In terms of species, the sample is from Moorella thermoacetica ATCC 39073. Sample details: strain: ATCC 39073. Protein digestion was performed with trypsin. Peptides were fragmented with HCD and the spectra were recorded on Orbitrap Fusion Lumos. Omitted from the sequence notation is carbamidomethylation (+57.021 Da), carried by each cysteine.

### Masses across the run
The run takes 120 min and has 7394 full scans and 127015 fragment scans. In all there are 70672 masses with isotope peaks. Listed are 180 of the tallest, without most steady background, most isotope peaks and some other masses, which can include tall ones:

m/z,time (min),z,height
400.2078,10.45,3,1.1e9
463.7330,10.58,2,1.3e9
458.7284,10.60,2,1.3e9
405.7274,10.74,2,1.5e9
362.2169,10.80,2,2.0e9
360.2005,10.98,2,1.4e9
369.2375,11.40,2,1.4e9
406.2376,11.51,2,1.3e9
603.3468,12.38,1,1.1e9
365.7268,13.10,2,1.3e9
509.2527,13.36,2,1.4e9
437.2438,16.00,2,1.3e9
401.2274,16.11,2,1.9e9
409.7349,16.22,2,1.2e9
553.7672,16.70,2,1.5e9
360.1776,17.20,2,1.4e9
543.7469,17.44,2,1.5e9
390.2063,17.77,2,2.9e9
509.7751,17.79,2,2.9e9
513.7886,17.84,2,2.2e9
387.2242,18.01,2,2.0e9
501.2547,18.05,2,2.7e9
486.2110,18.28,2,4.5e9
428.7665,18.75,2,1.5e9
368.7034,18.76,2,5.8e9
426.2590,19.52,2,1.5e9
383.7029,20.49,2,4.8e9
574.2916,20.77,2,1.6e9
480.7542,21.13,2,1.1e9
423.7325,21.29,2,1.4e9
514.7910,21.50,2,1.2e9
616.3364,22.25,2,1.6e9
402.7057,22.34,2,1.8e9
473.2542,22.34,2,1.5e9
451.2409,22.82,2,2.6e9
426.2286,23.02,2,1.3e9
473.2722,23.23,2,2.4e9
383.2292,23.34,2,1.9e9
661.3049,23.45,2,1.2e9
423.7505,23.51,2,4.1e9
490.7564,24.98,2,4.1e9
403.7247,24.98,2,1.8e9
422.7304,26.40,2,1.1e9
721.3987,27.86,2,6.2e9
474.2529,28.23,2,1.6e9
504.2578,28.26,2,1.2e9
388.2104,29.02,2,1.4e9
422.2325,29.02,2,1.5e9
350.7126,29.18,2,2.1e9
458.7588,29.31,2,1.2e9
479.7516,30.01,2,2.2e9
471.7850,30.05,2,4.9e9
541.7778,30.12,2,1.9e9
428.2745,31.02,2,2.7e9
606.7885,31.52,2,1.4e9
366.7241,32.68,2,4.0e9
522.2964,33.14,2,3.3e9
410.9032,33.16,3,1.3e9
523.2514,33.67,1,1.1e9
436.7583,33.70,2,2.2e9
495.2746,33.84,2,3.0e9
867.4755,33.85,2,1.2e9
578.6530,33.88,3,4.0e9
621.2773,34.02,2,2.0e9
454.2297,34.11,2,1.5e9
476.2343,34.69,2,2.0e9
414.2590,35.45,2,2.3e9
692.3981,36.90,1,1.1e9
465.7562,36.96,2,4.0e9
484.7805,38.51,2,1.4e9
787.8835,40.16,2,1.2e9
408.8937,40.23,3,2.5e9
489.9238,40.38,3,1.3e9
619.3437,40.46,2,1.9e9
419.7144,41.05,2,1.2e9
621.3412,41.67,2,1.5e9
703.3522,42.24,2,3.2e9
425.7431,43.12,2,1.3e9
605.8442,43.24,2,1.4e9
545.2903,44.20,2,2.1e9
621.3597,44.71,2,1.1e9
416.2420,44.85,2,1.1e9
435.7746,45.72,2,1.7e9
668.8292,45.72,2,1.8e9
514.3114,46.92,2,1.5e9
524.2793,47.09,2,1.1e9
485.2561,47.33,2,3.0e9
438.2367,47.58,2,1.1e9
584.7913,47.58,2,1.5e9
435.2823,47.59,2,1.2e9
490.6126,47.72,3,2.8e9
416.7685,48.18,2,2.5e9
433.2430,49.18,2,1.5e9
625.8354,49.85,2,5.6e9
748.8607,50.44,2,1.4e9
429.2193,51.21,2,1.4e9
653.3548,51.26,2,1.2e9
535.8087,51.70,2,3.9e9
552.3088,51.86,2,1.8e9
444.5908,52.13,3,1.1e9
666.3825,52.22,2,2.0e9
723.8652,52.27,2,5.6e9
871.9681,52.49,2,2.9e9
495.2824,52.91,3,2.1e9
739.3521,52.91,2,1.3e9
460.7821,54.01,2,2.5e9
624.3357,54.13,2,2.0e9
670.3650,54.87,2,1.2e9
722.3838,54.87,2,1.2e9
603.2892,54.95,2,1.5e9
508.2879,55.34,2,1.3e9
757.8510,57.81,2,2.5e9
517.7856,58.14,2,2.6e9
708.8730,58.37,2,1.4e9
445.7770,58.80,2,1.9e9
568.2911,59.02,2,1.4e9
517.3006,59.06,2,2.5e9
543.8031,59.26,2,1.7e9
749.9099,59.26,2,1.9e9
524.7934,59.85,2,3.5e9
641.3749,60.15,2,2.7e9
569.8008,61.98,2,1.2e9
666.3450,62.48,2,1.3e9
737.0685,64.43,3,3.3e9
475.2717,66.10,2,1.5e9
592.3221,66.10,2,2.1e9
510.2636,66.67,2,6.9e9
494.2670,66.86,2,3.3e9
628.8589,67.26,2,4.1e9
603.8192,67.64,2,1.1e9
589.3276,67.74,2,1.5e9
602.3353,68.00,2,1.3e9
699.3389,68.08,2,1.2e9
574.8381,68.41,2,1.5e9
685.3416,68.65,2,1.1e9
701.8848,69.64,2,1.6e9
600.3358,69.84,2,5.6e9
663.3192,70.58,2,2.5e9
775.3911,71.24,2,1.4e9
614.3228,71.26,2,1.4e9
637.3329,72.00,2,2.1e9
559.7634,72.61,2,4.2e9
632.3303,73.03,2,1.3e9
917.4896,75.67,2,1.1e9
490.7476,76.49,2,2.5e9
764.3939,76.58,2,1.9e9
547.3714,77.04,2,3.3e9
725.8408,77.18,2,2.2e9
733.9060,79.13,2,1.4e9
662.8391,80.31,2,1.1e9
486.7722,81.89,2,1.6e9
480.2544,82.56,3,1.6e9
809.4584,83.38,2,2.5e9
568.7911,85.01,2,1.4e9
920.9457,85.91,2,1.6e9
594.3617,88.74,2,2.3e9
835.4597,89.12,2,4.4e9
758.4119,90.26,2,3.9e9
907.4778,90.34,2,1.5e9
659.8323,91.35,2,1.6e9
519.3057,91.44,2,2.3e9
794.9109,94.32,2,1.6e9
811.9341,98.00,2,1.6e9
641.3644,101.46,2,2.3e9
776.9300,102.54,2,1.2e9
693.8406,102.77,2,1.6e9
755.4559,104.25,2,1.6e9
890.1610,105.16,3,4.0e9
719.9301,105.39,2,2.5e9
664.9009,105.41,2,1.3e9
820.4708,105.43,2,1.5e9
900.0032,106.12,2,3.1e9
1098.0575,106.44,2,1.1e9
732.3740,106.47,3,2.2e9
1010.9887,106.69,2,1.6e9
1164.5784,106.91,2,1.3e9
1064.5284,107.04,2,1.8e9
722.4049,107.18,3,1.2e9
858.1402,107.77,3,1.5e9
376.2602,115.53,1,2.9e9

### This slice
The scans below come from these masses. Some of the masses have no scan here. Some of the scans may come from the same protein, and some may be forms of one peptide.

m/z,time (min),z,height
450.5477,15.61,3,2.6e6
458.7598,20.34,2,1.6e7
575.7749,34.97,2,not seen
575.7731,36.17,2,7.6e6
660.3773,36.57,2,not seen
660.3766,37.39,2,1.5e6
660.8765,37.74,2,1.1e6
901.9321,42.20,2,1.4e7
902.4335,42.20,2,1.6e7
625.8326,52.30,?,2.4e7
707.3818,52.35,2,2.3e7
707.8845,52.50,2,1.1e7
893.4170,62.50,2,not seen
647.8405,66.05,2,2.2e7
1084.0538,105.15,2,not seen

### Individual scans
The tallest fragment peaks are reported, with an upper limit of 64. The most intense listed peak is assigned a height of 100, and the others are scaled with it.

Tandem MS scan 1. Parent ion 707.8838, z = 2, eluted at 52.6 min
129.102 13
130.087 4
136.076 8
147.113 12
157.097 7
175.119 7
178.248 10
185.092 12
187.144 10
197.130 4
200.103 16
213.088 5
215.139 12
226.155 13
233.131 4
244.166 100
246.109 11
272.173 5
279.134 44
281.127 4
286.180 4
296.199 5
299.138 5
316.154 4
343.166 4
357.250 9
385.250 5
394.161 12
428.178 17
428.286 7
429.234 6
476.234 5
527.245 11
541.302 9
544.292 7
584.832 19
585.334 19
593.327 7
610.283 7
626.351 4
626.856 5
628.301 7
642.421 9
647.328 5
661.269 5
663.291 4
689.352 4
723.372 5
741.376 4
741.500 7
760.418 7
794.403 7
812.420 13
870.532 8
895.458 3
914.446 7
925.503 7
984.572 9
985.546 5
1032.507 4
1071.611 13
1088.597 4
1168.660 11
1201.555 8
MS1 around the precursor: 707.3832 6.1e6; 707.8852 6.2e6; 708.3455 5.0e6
Peak labels: {"y1+ +K": 147.11, "y2+ +P": 244.17, "y3+ +I": 357.25, "y4+ +A": 428.29, "y6+ +TI": 642.42, "y8+ +EV": 870.53, "y9+ +N": 984.57, "y10+ +S": 1071.61, "y11+ +P": 1168.66, "y11++": 584.83, "b3+ +SGT": 246.11, "b4+ +P": 343.17, "y1-H2O+": 129.10, "y1-NH3+": 130.09, "y2-H2O+": 226.16, "y12-H2O++": 626.35, "int. PSN-H2O": 281.13, "int. PSN": 299.14, "int. PSNE": 428.18, "int. PSNEV": 527.25, "y11++ 13C": 585.33, "y12-H2O++ 13C": 626.86}
Match: SGTPSNEVTIAIPK at M+1
Assignment confidence: firm
From: Penicillin-binding protein 1A (Moth_1710, Q2RHS7)

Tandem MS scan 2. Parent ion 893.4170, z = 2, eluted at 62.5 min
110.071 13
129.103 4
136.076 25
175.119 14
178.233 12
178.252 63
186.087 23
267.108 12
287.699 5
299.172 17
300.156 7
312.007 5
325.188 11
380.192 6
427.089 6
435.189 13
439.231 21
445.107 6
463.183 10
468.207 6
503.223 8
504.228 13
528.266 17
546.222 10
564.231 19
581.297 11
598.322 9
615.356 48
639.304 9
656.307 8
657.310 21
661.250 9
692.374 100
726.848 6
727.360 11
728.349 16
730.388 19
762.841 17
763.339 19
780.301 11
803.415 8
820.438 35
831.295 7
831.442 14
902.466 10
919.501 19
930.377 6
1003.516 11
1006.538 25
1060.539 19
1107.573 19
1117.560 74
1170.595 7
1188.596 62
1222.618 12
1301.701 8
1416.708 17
Peak labels: {"y1+ +R": 175.12, "y3+ +TY": 439.23, "y6+ +PGV": 692.37, "y7+ +Q": 820.44, "y8+ +V": 919.50, "y9+ +S": 1006.54, "y10+ +T": 1107.57, "y11+ +D": 1222.62, "b4+": 463.18, "b5+ +T": 564.23, "b7+ +DT": 780.30, "y7-NH3+": 803.42, "y8-NH3+": 902.47, "b5-H2O+": 546.22, "b6-H2O+": 661.25, "a4+": 435.19, "int. VQP": 325.19, "imm. Y": 136.08}
Match: (pyro)-QTSYTDTSVQPGVTYR
Assignment confidence: firm
From: Penicillin-binding protein 1A (Moth_1710, Q2RHS7)
Likely also present: ANLADLAGGTATDNAAIAR (2+), giving b2+ 186.09, b3+ 299.17, b6+ 598.32, y6+ 615.36, y7+ 730.39, y10+ 1003.52, y11+ 1060.54, y12+ 1117.56, y13+ 1188.60, y15+ 1416.71

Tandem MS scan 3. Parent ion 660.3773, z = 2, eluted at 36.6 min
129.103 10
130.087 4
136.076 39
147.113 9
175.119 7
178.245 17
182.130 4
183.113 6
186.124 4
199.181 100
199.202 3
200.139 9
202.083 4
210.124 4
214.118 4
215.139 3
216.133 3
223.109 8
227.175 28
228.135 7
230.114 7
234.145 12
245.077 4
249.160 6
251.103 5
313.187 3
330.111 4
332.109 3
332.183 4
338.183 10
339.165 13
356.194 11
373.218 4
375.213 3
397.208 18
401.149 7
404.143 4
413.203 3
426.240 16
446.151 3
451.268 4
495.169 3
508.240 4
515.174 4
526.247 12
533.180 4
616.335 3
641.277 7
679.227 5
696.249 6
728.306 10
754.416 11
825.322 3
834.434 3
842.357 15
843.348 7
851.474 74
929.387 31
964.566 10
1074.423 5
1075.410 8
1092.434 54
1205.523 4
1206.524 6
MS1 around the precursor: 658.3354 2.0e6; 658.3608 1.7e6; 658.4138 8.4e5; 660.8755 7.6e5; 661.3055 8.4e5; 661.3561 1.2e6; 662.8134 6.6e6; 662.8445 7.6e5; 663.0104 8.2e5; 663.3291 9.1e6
Peak labels: {"y1+ +R": 175.12, "y3+ +PT": 373.22, "y7+": 754.42, "y8+ +P": 851.47, "y8++": 426.24, "y9+ +L": 964.57, "b2+ +QV": 228.14, "b3+ +Q": 356.19, "b2-H2O+": 210.12, "b3-H2O+": 338.18, "b3-NH3+": 339.17, "b4-H2O+": 451.27, "a2+": 200.14}
Match: QVQLPPGQVPTR
Assignment confidence: good
From: Penicillin-binding protein 1A (Moth_1710, Q2RHS7)

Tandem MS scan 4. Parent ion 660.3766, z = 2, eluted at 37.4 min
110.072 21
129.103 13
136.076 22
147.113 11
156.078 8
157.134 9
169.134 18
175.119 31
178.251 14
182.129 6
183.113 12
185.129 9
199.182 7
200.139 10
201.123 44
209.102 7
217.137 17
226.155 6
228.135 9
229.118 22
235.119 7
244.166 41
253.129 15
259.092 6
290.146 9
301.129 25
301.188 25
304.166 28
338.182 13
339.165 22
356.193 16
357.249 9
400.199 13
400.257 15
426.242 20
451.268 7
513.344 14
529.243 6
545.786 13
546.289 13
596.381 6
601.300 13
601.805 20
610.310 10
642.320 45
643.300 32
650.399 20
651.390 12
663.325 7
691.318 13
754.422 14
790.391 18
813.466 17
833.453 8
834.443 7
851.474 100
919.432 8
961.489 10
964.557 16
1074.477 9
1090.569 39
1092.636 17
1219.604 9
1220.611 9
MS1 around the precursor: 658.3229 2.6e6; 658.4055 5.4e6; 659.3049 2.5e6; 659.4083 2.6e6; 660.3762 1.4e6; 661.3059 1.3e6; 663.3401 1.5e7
The same precursor as scan 3. The peaks in common include scan 3's b2+, b3+, y1+, y7+, y8+, y8++ and y9+.
Peak labels: {"y1+ +R": 175.12, "y7+": 754.42, "y8+ +P": 851.47, "y8++": 426.24, "y9+ +L": 964.56, "b2+ +QV": 228.14, "b3+ +Q": 356.19, "y8-NH3+": 834.44, "b3-H2O+": 338.18, "b3-NH3+": 339.17, "b4-H2O+": 451.27, "a2+": 200.14}
Match: QVQLPPGQVPTR
Assignment confidence: good
From: Penicillin-binding protein 1A (Moth_1710, Q2RHS7)

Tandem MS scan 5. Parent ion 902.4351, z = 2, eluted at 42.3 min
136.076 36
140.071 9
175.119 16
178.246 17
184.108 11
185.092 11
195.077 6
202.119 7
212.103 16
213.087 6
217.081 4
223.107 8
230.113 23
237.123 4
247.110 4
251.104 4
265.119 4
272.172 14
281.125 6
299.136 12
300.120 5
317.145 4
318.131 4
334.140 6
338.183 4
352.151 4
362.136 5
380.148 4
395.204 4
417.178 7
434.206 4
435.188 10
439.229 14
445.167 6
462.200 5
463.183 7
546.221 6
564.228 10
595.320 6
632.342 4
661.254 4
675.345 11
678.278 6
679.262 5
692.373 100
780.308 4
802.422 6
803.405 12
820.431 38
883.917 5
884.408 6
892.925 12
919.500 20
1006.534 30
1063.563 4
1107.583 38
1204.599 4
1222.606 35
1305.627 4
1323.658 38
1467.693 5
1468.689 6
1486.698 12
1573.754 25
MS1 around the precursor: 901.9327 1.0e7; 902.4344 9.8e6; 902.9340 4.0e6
Peak labels: {"y1+ +R": 175.12, "y2+ +Y": 338.18, "y3+ +T": 439.23, "y5+ +GV": 595.32, "y6+ +P": 692.37, "y7+ +Q": 820.43, "y8+ +V": 919.50, "y9+ +S": 1006.53, "y10+ +T": 1107.58, "y11+ +D": 1222.61, "y12+ +T": 1323.66, "y14+ +SY": 1573.75, "b2+ +QT": 230.11, "b3+ +S": 317.15, "y6-NH3+": 675.35, "y7-H2O+": 802.42, "y7-NH3+": 803.41, "y11-H2O+": 1204.60, "b2-H2O+": 212.10, "b2-NH3+": 213.09, "b3-H2O+": 299.14, "b3-NH3+": 300.12, "b4-H2O+": 462.20, "b4-NH3+": 463.18, "b5-NH3+": 564.23, "b6-H2O+": 678.28, "b6-NH3+": 679.26, "b7-NH3+": 780.31, "a2+": 202.12, "precursor-H2O++": 892.93, "int. TD": 217.08, "int. SY-CO": 223.11, "int. YT-CO": 237.12, "int. YT-H2O": 247.11, "int. SY": 251.10, "int. YT": 265.12, "int. TDT": 318.13, "int. TSY-H2O": 334.14, "int. TSY": 352.15, "int. YTD-H2O": 362.14, "int. YTD": 380.15, "imm. Y": 136.08}
Match: QTSYTDTSVQPGVTYR at M+1
Assignment confidence: firm
From: Penicillin-binding protein 1A (Moth_1710, Q2RHS7)

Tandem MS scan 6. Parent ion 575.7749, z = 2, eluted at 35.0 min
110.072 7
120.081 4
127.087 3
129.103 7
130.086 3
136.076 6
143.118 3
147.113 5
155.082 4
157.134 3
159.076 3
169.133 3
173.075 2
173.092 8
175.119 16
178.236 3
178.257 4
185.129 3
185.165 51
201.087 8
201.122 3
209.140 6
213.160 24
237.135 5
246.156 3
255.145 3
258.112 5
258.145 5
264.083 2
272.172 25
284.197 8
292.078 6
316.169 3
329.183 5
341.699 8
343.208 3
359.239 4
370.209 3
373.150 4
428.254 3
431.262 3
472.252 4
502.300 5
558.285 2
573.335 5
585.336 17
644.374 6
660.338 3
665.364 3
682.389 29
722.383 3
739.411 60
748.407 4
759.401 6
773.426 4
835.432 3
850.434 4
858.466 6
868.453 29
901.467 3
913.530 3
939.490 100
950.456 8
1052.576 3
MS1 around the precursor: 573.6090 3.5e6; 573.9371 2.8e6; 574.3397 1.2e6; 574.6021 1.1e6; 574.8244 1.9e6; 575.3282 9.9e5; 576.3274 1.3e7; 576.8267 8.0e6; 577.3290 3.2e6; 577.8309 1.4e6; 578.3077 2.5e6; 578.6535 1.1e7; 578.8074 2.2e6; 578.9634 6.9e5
Peak labels: {"y1+ +R": 175.12, "y2+ +P": 272.17, "y3+ +A": 343.21, "y4+ +E": 472.25, "y5+ +L": 585.34, "y7+ +SY": 835.43, "y8+ +D": 950.46, "b2+ +AE": 201.09, "y2-NH3+": 255.15, "a2+": 173.09, "imm. Y": 136.08}
Match: AEDSYLEAPR
Assignment confidence: firm
From: Penicillin-binding protein 1A (Moth_1710, Q2RHS7)
Likely also present: VIAEGPPEAIR (2+), giving b2+ 213.16, b3+ 284.20, y3+ 359.24, y6+ 682.39, y7+ 739.41, y8+ 868.45, y9+ 939.49, y10+ 1052.58

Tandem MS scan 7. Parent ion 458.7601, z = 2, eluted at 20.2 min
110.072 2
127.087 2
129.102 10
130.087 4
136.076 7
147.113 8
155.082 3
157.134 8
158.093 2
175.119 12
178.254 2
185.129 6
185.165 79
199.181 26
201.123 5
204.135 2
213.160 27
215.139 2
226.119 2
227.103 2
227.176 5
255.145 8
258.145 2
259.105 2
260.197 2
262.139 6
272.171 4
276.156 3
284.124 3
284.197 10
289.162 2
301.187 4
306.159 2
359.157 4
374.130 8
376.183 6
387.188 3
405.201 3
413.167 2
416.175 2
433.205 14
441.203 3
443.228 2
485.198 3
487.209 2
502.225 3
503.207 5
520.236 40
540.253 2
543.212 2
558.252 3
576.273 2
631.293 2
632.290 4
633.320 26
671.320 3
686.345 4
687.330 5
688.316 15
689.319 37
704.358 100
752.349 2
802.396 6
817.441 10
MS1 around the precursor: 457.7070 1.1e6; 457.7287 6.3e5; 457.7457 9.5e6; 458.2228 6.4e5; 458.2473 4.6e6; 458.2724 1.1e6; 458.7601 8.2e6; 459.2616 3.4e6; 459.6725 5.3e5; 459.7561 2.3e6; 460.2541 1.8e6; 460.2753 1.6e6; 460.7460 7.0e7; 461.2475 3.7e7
Peak labels: {"y1+ +K": 147.11, "y2+ +D": 262.14, "y3+ +N": 376.18, "y4+ +G": 433.21, "y5+ +S": 520.24, "y6+ +L": 633.32, "y7+ +A": 704.36, "y8+ +I": 817.44, "b2+ +VI": 213.16, "b3+ +A": 284.20, "y1-H2O+": 129.10, "y1-NH3+": 130.09, "y3-NH3+": 359.16, "y4-NH3+": 416.18, "y5-H2O+": 502.23, "y5-NH3+": 503.21, "y7-H2O+": 686.35, "y7-NH3+": 687.33, "a2+": 185.17, "int. IA-CO": 157.13, "int. IA": 185.13, "int. LS": 201.12, "int. LSG": 258.15, "int. SGN": 259.11, "int. SGND": 374.13}
Match: VIALSGNDK
Assignment confidence: firm
From: Penicillin-binding protein 1A (Moth_1710, Q2RHS7)

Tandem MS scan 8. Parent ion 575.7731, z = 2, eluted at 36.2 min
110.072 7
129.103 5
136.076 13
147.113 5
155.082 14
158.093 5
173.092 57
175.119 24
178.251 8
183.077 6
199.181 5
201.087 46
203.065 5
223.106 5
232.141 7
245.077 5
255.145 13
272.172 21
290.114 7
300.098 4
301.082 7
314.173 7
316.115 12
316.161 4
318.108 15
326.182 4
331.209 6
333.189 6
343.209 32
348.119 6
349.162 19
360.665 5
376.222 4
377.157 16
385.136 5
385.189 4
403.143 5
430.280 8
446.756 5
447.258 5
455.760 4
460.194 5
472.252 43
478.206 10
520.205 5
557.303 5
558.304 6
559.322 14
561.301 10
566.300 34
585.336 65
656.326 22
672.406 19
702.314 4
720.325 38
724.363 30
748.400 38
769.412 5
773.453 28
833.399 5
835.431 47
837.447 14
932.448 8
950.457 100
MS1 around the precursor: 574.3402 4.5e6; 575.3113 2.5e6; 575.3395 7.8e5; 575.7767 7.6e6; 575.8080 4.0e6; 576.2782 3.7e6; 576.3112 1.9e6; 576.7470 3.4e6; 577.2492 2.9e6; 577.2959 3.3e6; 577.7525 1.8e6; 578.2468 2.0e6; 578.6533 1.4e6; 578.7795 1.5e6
The same precursor as scan 6. Recurring here: scan 6's b2+, y1+, y2+, y3+, y4+, y5+, y7+ and y8+.
Peak labels: {"y1+ +R": 175.12, "y2+ +P": 272.17, "y3+ +A": 343.21, "y4+ +E": 472.25, "y5+ +L": 585.34, "y6+ +Y": 748.40, "y7+ +S": 835.43, "y8+ +D": 950.46, "b2+ +AE": 201.09, "b3+ +D": 316.12, "b4+ +S": 403.14, "y1-NH3+": 158.09, "y2-NH3+": 255.15, "y3-NH3+": 326.18, "y8-H2O+": 932.45, "b2-H2O+": 183.08, "b4-H2O+": 385.14, "a2+": 173.09, "int. DS": 203.07, "int. ED": 245.08, "int. LEA": 314.17, "imm. Y": 136.08}
Match: AEDSYLEAPR
Assignment confidence: firm
From: Penicillin-binding protein 1A (Moth_1710, Q2RHS7)

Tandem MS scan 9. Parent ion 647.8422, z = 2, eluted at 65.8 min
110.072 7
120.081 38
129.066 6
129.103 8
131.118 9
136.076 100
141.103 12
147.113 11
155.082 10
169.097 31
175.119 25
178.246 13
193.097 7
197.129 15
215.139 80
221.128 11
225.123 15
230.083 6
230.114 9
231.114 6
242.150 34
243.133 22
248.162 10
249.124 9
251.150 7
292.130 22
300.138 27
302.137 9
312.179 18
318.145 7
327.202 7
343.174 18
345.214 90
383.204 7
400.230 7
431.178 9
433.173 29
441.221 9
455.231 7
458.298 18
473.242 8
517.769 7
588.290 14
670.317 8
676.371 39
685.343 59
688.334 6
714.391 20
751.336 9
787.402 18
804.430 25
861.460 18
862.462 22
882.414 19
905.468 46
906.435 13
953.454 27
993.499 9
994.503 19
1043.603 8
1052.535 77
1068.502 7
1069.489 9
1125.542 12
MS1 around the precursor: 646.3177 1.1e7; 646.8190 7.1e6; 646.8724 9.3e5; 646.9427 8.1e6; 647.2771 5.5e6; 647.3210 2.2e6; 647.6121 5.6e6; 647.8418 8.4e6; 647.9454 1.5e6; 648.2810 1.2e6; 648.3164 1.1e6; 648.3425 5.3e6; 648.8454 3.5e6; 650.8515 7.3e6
Peak labels: {"y1+ +K": 147.11, "y2+ +T": 248.16, "y3+ +P": 345.21, "y4+ +L": 458.30, "y6+ +SM": 676.37, "y7+ +Q": 804.43, "b2+ +EI": 243.13, "y1-H2O+": 129.10, "y3-H2O+": 327.20, "y7-NH3+": 787.40, "y9-H2O++": 517.77, "b2-H2O+": 225.12, "b4-H2O+": 473.24, "b6-H2O+": 688.33, "a2+": 215.14, "int. FT-CO": 221.13, "int. TQ": 230.11, "int. FT-H2O": 231.11, "int. FT": 249.12, "imm. F": 120.08}
Match: EIFTQSMLPTK
Assignment confidence: firm
From: Penicillin-binding protein 1A (Moth_1710, Q2RHS7)
Likely also present: AGYM(ox)PGYDYGYPFEHR (3+), giving b2+ 129.07, y1+ 175.12, b3+ 292.13, y2+ 312.18, y3+ 441.22, y4+ 588.29, y5+ 685.34

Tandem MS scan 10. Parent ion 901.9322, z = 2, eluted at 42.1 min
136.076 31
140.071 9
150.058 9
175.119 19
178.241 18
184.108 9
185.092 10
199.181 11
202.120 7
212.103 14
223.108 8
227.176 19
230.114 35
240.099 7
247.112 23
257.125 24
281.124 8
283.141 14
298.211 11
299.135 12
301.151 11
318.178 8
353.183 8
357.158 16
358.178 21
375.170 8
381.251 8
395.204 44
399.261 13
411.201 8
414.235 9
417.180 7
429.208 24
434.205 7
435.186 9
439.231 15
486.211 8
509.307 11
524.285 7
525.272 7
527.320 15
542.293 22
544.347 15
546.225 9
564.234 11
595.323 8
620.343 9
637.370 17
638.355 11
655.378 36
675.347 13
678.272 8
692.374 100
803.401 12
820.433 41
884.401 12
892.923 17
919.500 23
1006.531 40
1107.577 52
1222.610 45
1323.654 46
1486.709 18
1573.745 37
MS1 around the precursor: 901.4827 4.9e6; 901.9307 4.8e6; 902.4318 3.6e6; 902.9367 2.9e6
Compared with scan 2, the neutral mass is about 17.03 Da heavier. The peaks in common include that scan's y1+, y3+, y6+, y7+, y8+, y9+, y10+ and y11+.
Peak labels: {"y1+ +R": 175.12, "y3+ +TY": 439.23, "y5+ +GV": 595.32, "y6+ +P": 692.37, "y7+ +Q": 820.43, "y8+ +V": 919.50, "y9+ +S": 1006.53, "y10+ +T": 1107.58, "y11+ +D": 1222.61, "y12+ +T": 1323.65, "y13+ +Y": 1486.71, "y14+ +S": 1573.75, "b2+ +QT": 230.11, "y6-NH3+": 675.35, "y7-NH3+": 803.40, "b2-H2O+": 212.10, "b3-H2O+": 299.14, "b5-NH3+": 564.23, "b6-H2O+": 678.27, "a2+": 202.12, "precursor-H2O++": 892.92, "int. QPG": 283.14, "imm. Y": 136.08}
Match: QTSYTDTSVQPGVTYR
Assignment confidence: firm
From: Penicillin-binding protein 1A (Moth_1710, Q2RHS7)

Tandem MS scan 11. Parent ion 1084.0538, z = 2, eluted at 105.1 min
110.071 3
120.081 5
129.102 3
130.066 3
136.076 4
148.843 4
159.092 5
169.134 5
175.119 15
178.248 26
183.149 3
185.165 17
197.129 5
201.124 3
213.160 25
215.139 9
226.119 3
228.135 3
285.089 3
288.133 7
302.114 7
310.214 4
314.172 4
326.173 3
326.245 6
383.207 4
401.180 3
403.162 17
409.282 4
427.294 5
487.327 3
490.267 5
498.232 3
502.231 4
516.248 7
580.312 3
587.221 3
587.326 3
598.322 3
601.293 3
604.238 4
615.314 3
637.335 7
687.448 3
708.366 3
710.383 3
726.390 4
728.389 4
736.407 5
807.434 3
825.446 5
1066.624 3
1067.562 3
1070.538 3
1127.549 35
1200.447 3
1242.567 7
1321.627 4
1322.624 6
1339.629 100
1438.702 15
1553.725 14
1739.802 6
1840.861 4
Peak labels: {"y1+ +R": 175.12, "y4+ +SVE": 490.27, "y5+ +F": 637.34, "y6+ +V": 736.41, "y9+ +GNY": 1070.54, "y10+ +G": 1127.55, "y11+ +D": 1242.57, "y12+ +P": 1339.63, "y13+ +V": 1438.70, "y14+ +D": 1553.73, "y15+ +W": 1739.80, "y16+ +T": 1840.86, "b2+ +VI": 213.16, "b3+ +L": 326.25, "b4+ +T": 427.29, "b6+ +WD": 728.39, "y12-H2O+": 1321.63, "y12-NH3+": 1322.62, "b4-H2O+": 409.28, "b6-H2O+": 710.38, "a2+": 185.17, "int. VP-CO": 169.13, "int. VP": 197.13, "int. LT": 215.14, "int. TW": 288.13, "int. WD": 302.11, "int. WDV": 401.18, "int. TWD": 403.16, "int. TWDV": 502.23, "int. LTWD": 516.25, "int. PDGGNY": 604.24, "imm. F": 120.08, "imm. Y": 136.08, "imm. W": 159.09}
Match: VILTWDVPDGGNYVFSVER at M+1
Assignment confidence: firm
From: Penicillin-binding protein 1A (Moth_1710, Q2RHS7)

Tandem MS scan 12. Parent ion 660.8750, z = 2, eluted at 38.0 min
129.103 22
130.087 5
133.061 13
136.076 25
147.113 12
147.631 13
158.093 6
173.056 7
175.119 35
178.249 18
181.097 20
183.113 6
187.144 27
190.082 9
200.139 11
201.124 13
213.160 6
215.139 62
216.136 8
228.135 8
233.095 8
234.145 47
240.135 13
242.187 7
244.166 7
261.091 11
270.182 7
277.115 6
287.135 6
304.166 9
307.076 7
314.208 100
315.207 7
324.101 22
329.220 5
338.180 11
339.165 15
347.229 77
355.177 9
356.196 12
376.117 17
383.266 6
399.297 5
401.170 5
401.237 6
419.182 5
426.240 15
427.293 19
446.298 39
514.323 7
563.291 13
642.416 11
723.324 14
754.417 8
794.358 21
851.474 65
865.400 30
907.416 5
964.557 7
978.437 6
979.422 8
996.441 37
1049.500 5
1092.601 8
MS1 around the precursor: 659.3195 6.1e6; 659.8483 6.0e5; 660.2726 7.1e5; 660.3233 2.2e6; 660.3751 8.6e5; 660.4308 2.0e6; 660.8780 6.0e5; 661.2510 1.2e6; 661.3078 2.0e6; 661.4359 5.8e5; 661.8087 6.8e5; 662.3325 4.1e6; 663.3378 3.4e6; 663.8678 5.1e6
Peak labels: {"y1+ +R": 175.12, "y7+": 754.42, "y8+ +P": 851.47, "y8++": 426.24, "y9+ +L": 964.56, "b2+ +QV": 228.14, "b3+ +Q": 356.20, "y1-NH3+": 158.09, "b3-H2O+": 338.18, "b3-NH3+": 339.17, "a2+": 200.14}
Match: QVQLPPGQVPTR at M+1
Assignment confidence: fair
From: Penicillin-binding protein 1A (Moth_1710, Q2RHS7), if the peptide is right

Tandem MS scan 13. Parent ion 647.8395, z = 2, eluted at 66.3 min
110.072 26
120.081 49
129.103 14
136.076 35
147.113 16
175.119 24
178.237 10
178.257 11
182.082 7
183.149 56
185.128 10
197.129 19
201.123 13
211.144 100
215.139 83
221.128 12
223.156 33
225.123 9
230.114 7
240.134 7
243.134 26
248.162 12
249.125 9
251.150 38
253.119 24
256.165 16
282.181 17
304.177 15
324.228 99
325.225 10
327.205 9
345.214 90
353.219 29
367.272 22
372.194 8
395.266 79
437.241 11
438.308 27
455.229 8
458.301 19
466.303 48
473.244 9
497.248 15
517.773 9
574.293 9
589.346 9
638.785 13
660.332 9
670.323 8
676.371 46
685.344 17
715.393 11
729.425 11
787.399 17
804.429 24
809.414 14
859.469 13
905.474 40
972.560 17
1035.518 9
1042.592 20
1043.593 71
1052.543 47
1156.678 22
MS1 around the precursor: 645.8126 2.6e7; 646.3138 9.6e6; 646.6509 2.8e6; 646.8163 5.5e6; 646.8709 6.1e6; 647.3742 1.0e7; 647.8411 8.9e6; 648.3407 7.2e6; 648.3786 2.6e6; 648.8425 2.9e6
The same precursor as scan 9 and at about the same time. Shared peaks include scan 9's b2+, y1+, y2+, y3+, y4+, y6+ and y7+.
Peak labels: {"y1+ +K": 147.11, "y2+ +T": 248.16, "y3+ +P": 345.21, "y4+ +L": 458.30, "y5+ +M": 589.35, "y6+ +S": 676.37, "y7+ +Q": 804.43, "y8+ +T": 905.47, "y9+ +F": 1052.54, "b2+ +EI": 243.13, "y1-H2O+": 129.10, "y3-H2O+": 327.21, "y7-NH3+": 787.40, "y9-NH3+": 1035.52, "y9-H2O++": 517.77, "b2-H2O+": 225.12, "b3-H2O+": 372.19, "b4-H2O+": 473.24, "a2+": 215.14, "imm. F": 120.08}
Match: EIFTQSMLPTK
Assignment confidence: firm
From: Penicillin-binding protein 1A (Moth_1710, Q2RHS7)

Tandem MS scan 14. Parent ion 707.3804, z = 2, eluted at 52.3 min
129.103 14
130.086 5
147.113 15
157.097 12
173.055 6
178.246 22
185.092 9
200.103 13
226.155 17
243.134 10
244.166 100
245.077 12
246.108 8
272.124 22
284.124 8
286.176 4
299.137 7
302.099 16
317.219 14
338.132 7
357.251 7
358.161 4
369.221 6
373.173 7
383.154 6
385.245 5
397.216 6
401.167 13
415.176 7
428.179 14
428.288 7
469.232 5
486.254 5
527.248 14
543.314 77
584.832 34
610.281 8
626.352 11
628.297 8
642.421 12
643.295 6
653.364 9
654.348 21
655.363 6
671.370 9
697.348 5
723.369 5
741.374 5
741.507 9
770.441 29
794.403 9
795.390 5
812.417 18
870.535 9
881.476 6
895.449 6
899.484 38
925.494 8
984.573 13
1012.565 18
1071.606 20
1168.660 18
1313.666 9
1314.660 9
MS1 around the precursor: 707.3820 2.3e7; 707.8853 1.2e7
Peak labels: {"y1+ +K": 147.11, "y2+ +P": 244.17, "y3+ +I": 357.25, "y4+ +A": 428.29, "y6+ +TI": 642.42, "y8+ +EV": 870.54, "y9+ +N": 984.57, "y10+ +S": 1071.61, "y11+ +P": 1168.66, "y11++": 584.83, "b3+ +SGT": 246.11, "y1-H2O+": 129.10, "y1-NH3+": 130.09, "y2-H2O+": 226.16, "y12-H2O++": 626.35, "int. TIA": 286.18, "int. PSN": 299.14, "int. VTIA": 385.25, "int. PSNE": 428.18, "int. PSNEV": 527.25, "int. PSNEVT": 628.30}
Match: SGTPSNEVTIAIPK
Assignment confidence: firm
From: Penicillin-binding protein 1A (Moth_1710, Q2RHS7)
Likely also present: VGDELEVQPEGLK (2+), giving b2+ 157.10, b3+ 272.12, y3+ 317.22, b4+ 401.17, y5+ 543.31, b6+ 643.30, y6+ 671.37, y7+ 770.44, y8+ 899.48, y9+ 1012.57, y12+ 1313.67

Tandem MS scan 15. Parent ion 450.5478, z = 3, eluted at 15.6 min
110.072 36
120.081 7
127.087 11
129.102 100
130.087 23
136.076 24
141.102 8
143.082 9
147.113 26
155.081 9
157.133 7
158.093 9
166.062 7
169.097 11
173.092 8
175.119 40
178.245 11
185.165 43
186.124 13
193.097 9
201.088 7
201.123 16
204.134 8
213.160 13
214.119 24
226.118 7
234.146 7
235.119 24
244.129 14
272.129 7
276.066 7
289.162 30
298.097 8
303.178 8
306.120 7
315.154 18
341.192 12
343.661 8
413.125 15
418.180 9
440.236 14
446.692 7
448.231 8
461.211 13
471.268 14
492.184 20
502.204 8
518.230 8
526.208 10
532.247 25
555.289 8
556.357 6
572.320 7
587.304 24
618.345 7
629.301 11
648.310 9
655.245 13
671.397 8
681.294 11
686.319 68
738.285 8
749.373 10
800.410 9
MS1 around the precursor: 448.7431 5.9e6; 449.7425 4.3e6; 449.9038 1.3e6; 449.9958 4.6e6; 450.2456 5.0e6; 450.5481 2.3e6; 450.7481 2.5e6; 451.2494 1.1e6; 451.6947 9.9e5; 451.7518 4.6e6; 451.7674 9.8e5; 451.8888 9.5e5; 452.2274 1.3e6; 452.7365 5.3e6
Peak labels: {"y1+ +K": 147.11, "y2+ +S": 234.15, "b2+ +HC": 298.10, "b3+ +D": 413.13, "b4+ +L": 526.21, "b6+ +PD": 738.29, "b8++ +HQ": 502.20, "y1-H2O+": 129.10, "y1-NH3+": 130.09, "imm. H": 110.07}
Match: HCDLPDHQLSK
Assignment confidence: good
From: Penicillin-binding protein 1A (Moth_1710, Q2RHS7)
Likely also present: LVGPAGDNR (2+), giving y1+ 175.12, b2+ 213.16, y2+ 289.16, y4+ 461.21, y5+ 532.25, y6+ 629.30, y7+ 686.32

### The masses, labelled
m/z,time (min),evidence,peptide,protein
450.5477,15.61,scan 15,HCDLPDHQLSK,Penicillin-binding protein 1A (Q2RHS7)
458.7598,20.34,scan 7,VIALSGNDK,Penicillin-binding protein 1A (Q2RHS7)
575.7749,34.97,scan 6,AEDSYLEAPR,Penicillin-binding protein 1A (Q2RHS7)
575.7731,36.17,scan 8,AEDSYLEAPR,Penicillin-binding protein 1A (Q2RHS7)
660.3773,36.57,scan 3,QVQLPPGQVPTR,Penicillin-binding protein 1A (Q2RHS7)
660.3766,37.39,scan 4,QVQLPPGQVPTR,Penicillin-binding protein 1A (Q2RHS7)
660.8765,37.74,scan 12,QVQLPPGQVPTR at M+1 (uncertain),"Penicillin-binding protein 1A (Q2RHS7), if the peptide is right"
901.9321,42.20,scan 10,QTSYTDTSVQPGVTYR,Penicillin-binding protein 1A (Q2RHS7)
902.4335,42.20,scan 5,QTSYTDTSVQPGVTYR at M+1,Penicillin-binding protein 1A (Q2RHS7)
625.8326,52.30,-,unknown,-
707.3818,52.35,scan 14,SGTPSNEVTIAIPK,Penicillin-binding protein 1A (Q2RHS7)
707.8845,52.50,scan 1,SGTPSNEVTIAIPK at M+1,Penicillin-binding protein 1A (Q2RHS7)
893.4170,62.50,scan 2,(pyro)-QTSYTDTSVQPGVTYR,Penicillin-binding protein 1A (Q2RHS7)
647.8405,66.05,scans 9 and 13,EIFTQSMLPTK,Penicillin-binding protein 1A (Q2RHS7)
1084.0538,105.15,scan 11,VILTWDVPDGGNYVFSVER at M+1,Penicillin-binding protein 1A (Q2RHS7)

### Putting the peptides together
- Scans 1, 2, 3, 4, 5, 6, 7, 8, 9, 10, 11, 13, 14 and 15: 8 peptides of Penicillin-binding protein 1A (Moth_1710, Q2RHS7). These scans cover residues 668-678, 719-728, 778-800, 831-849, 864-879 and 882-904 of its 905 residues. Scan 12 may belong here too.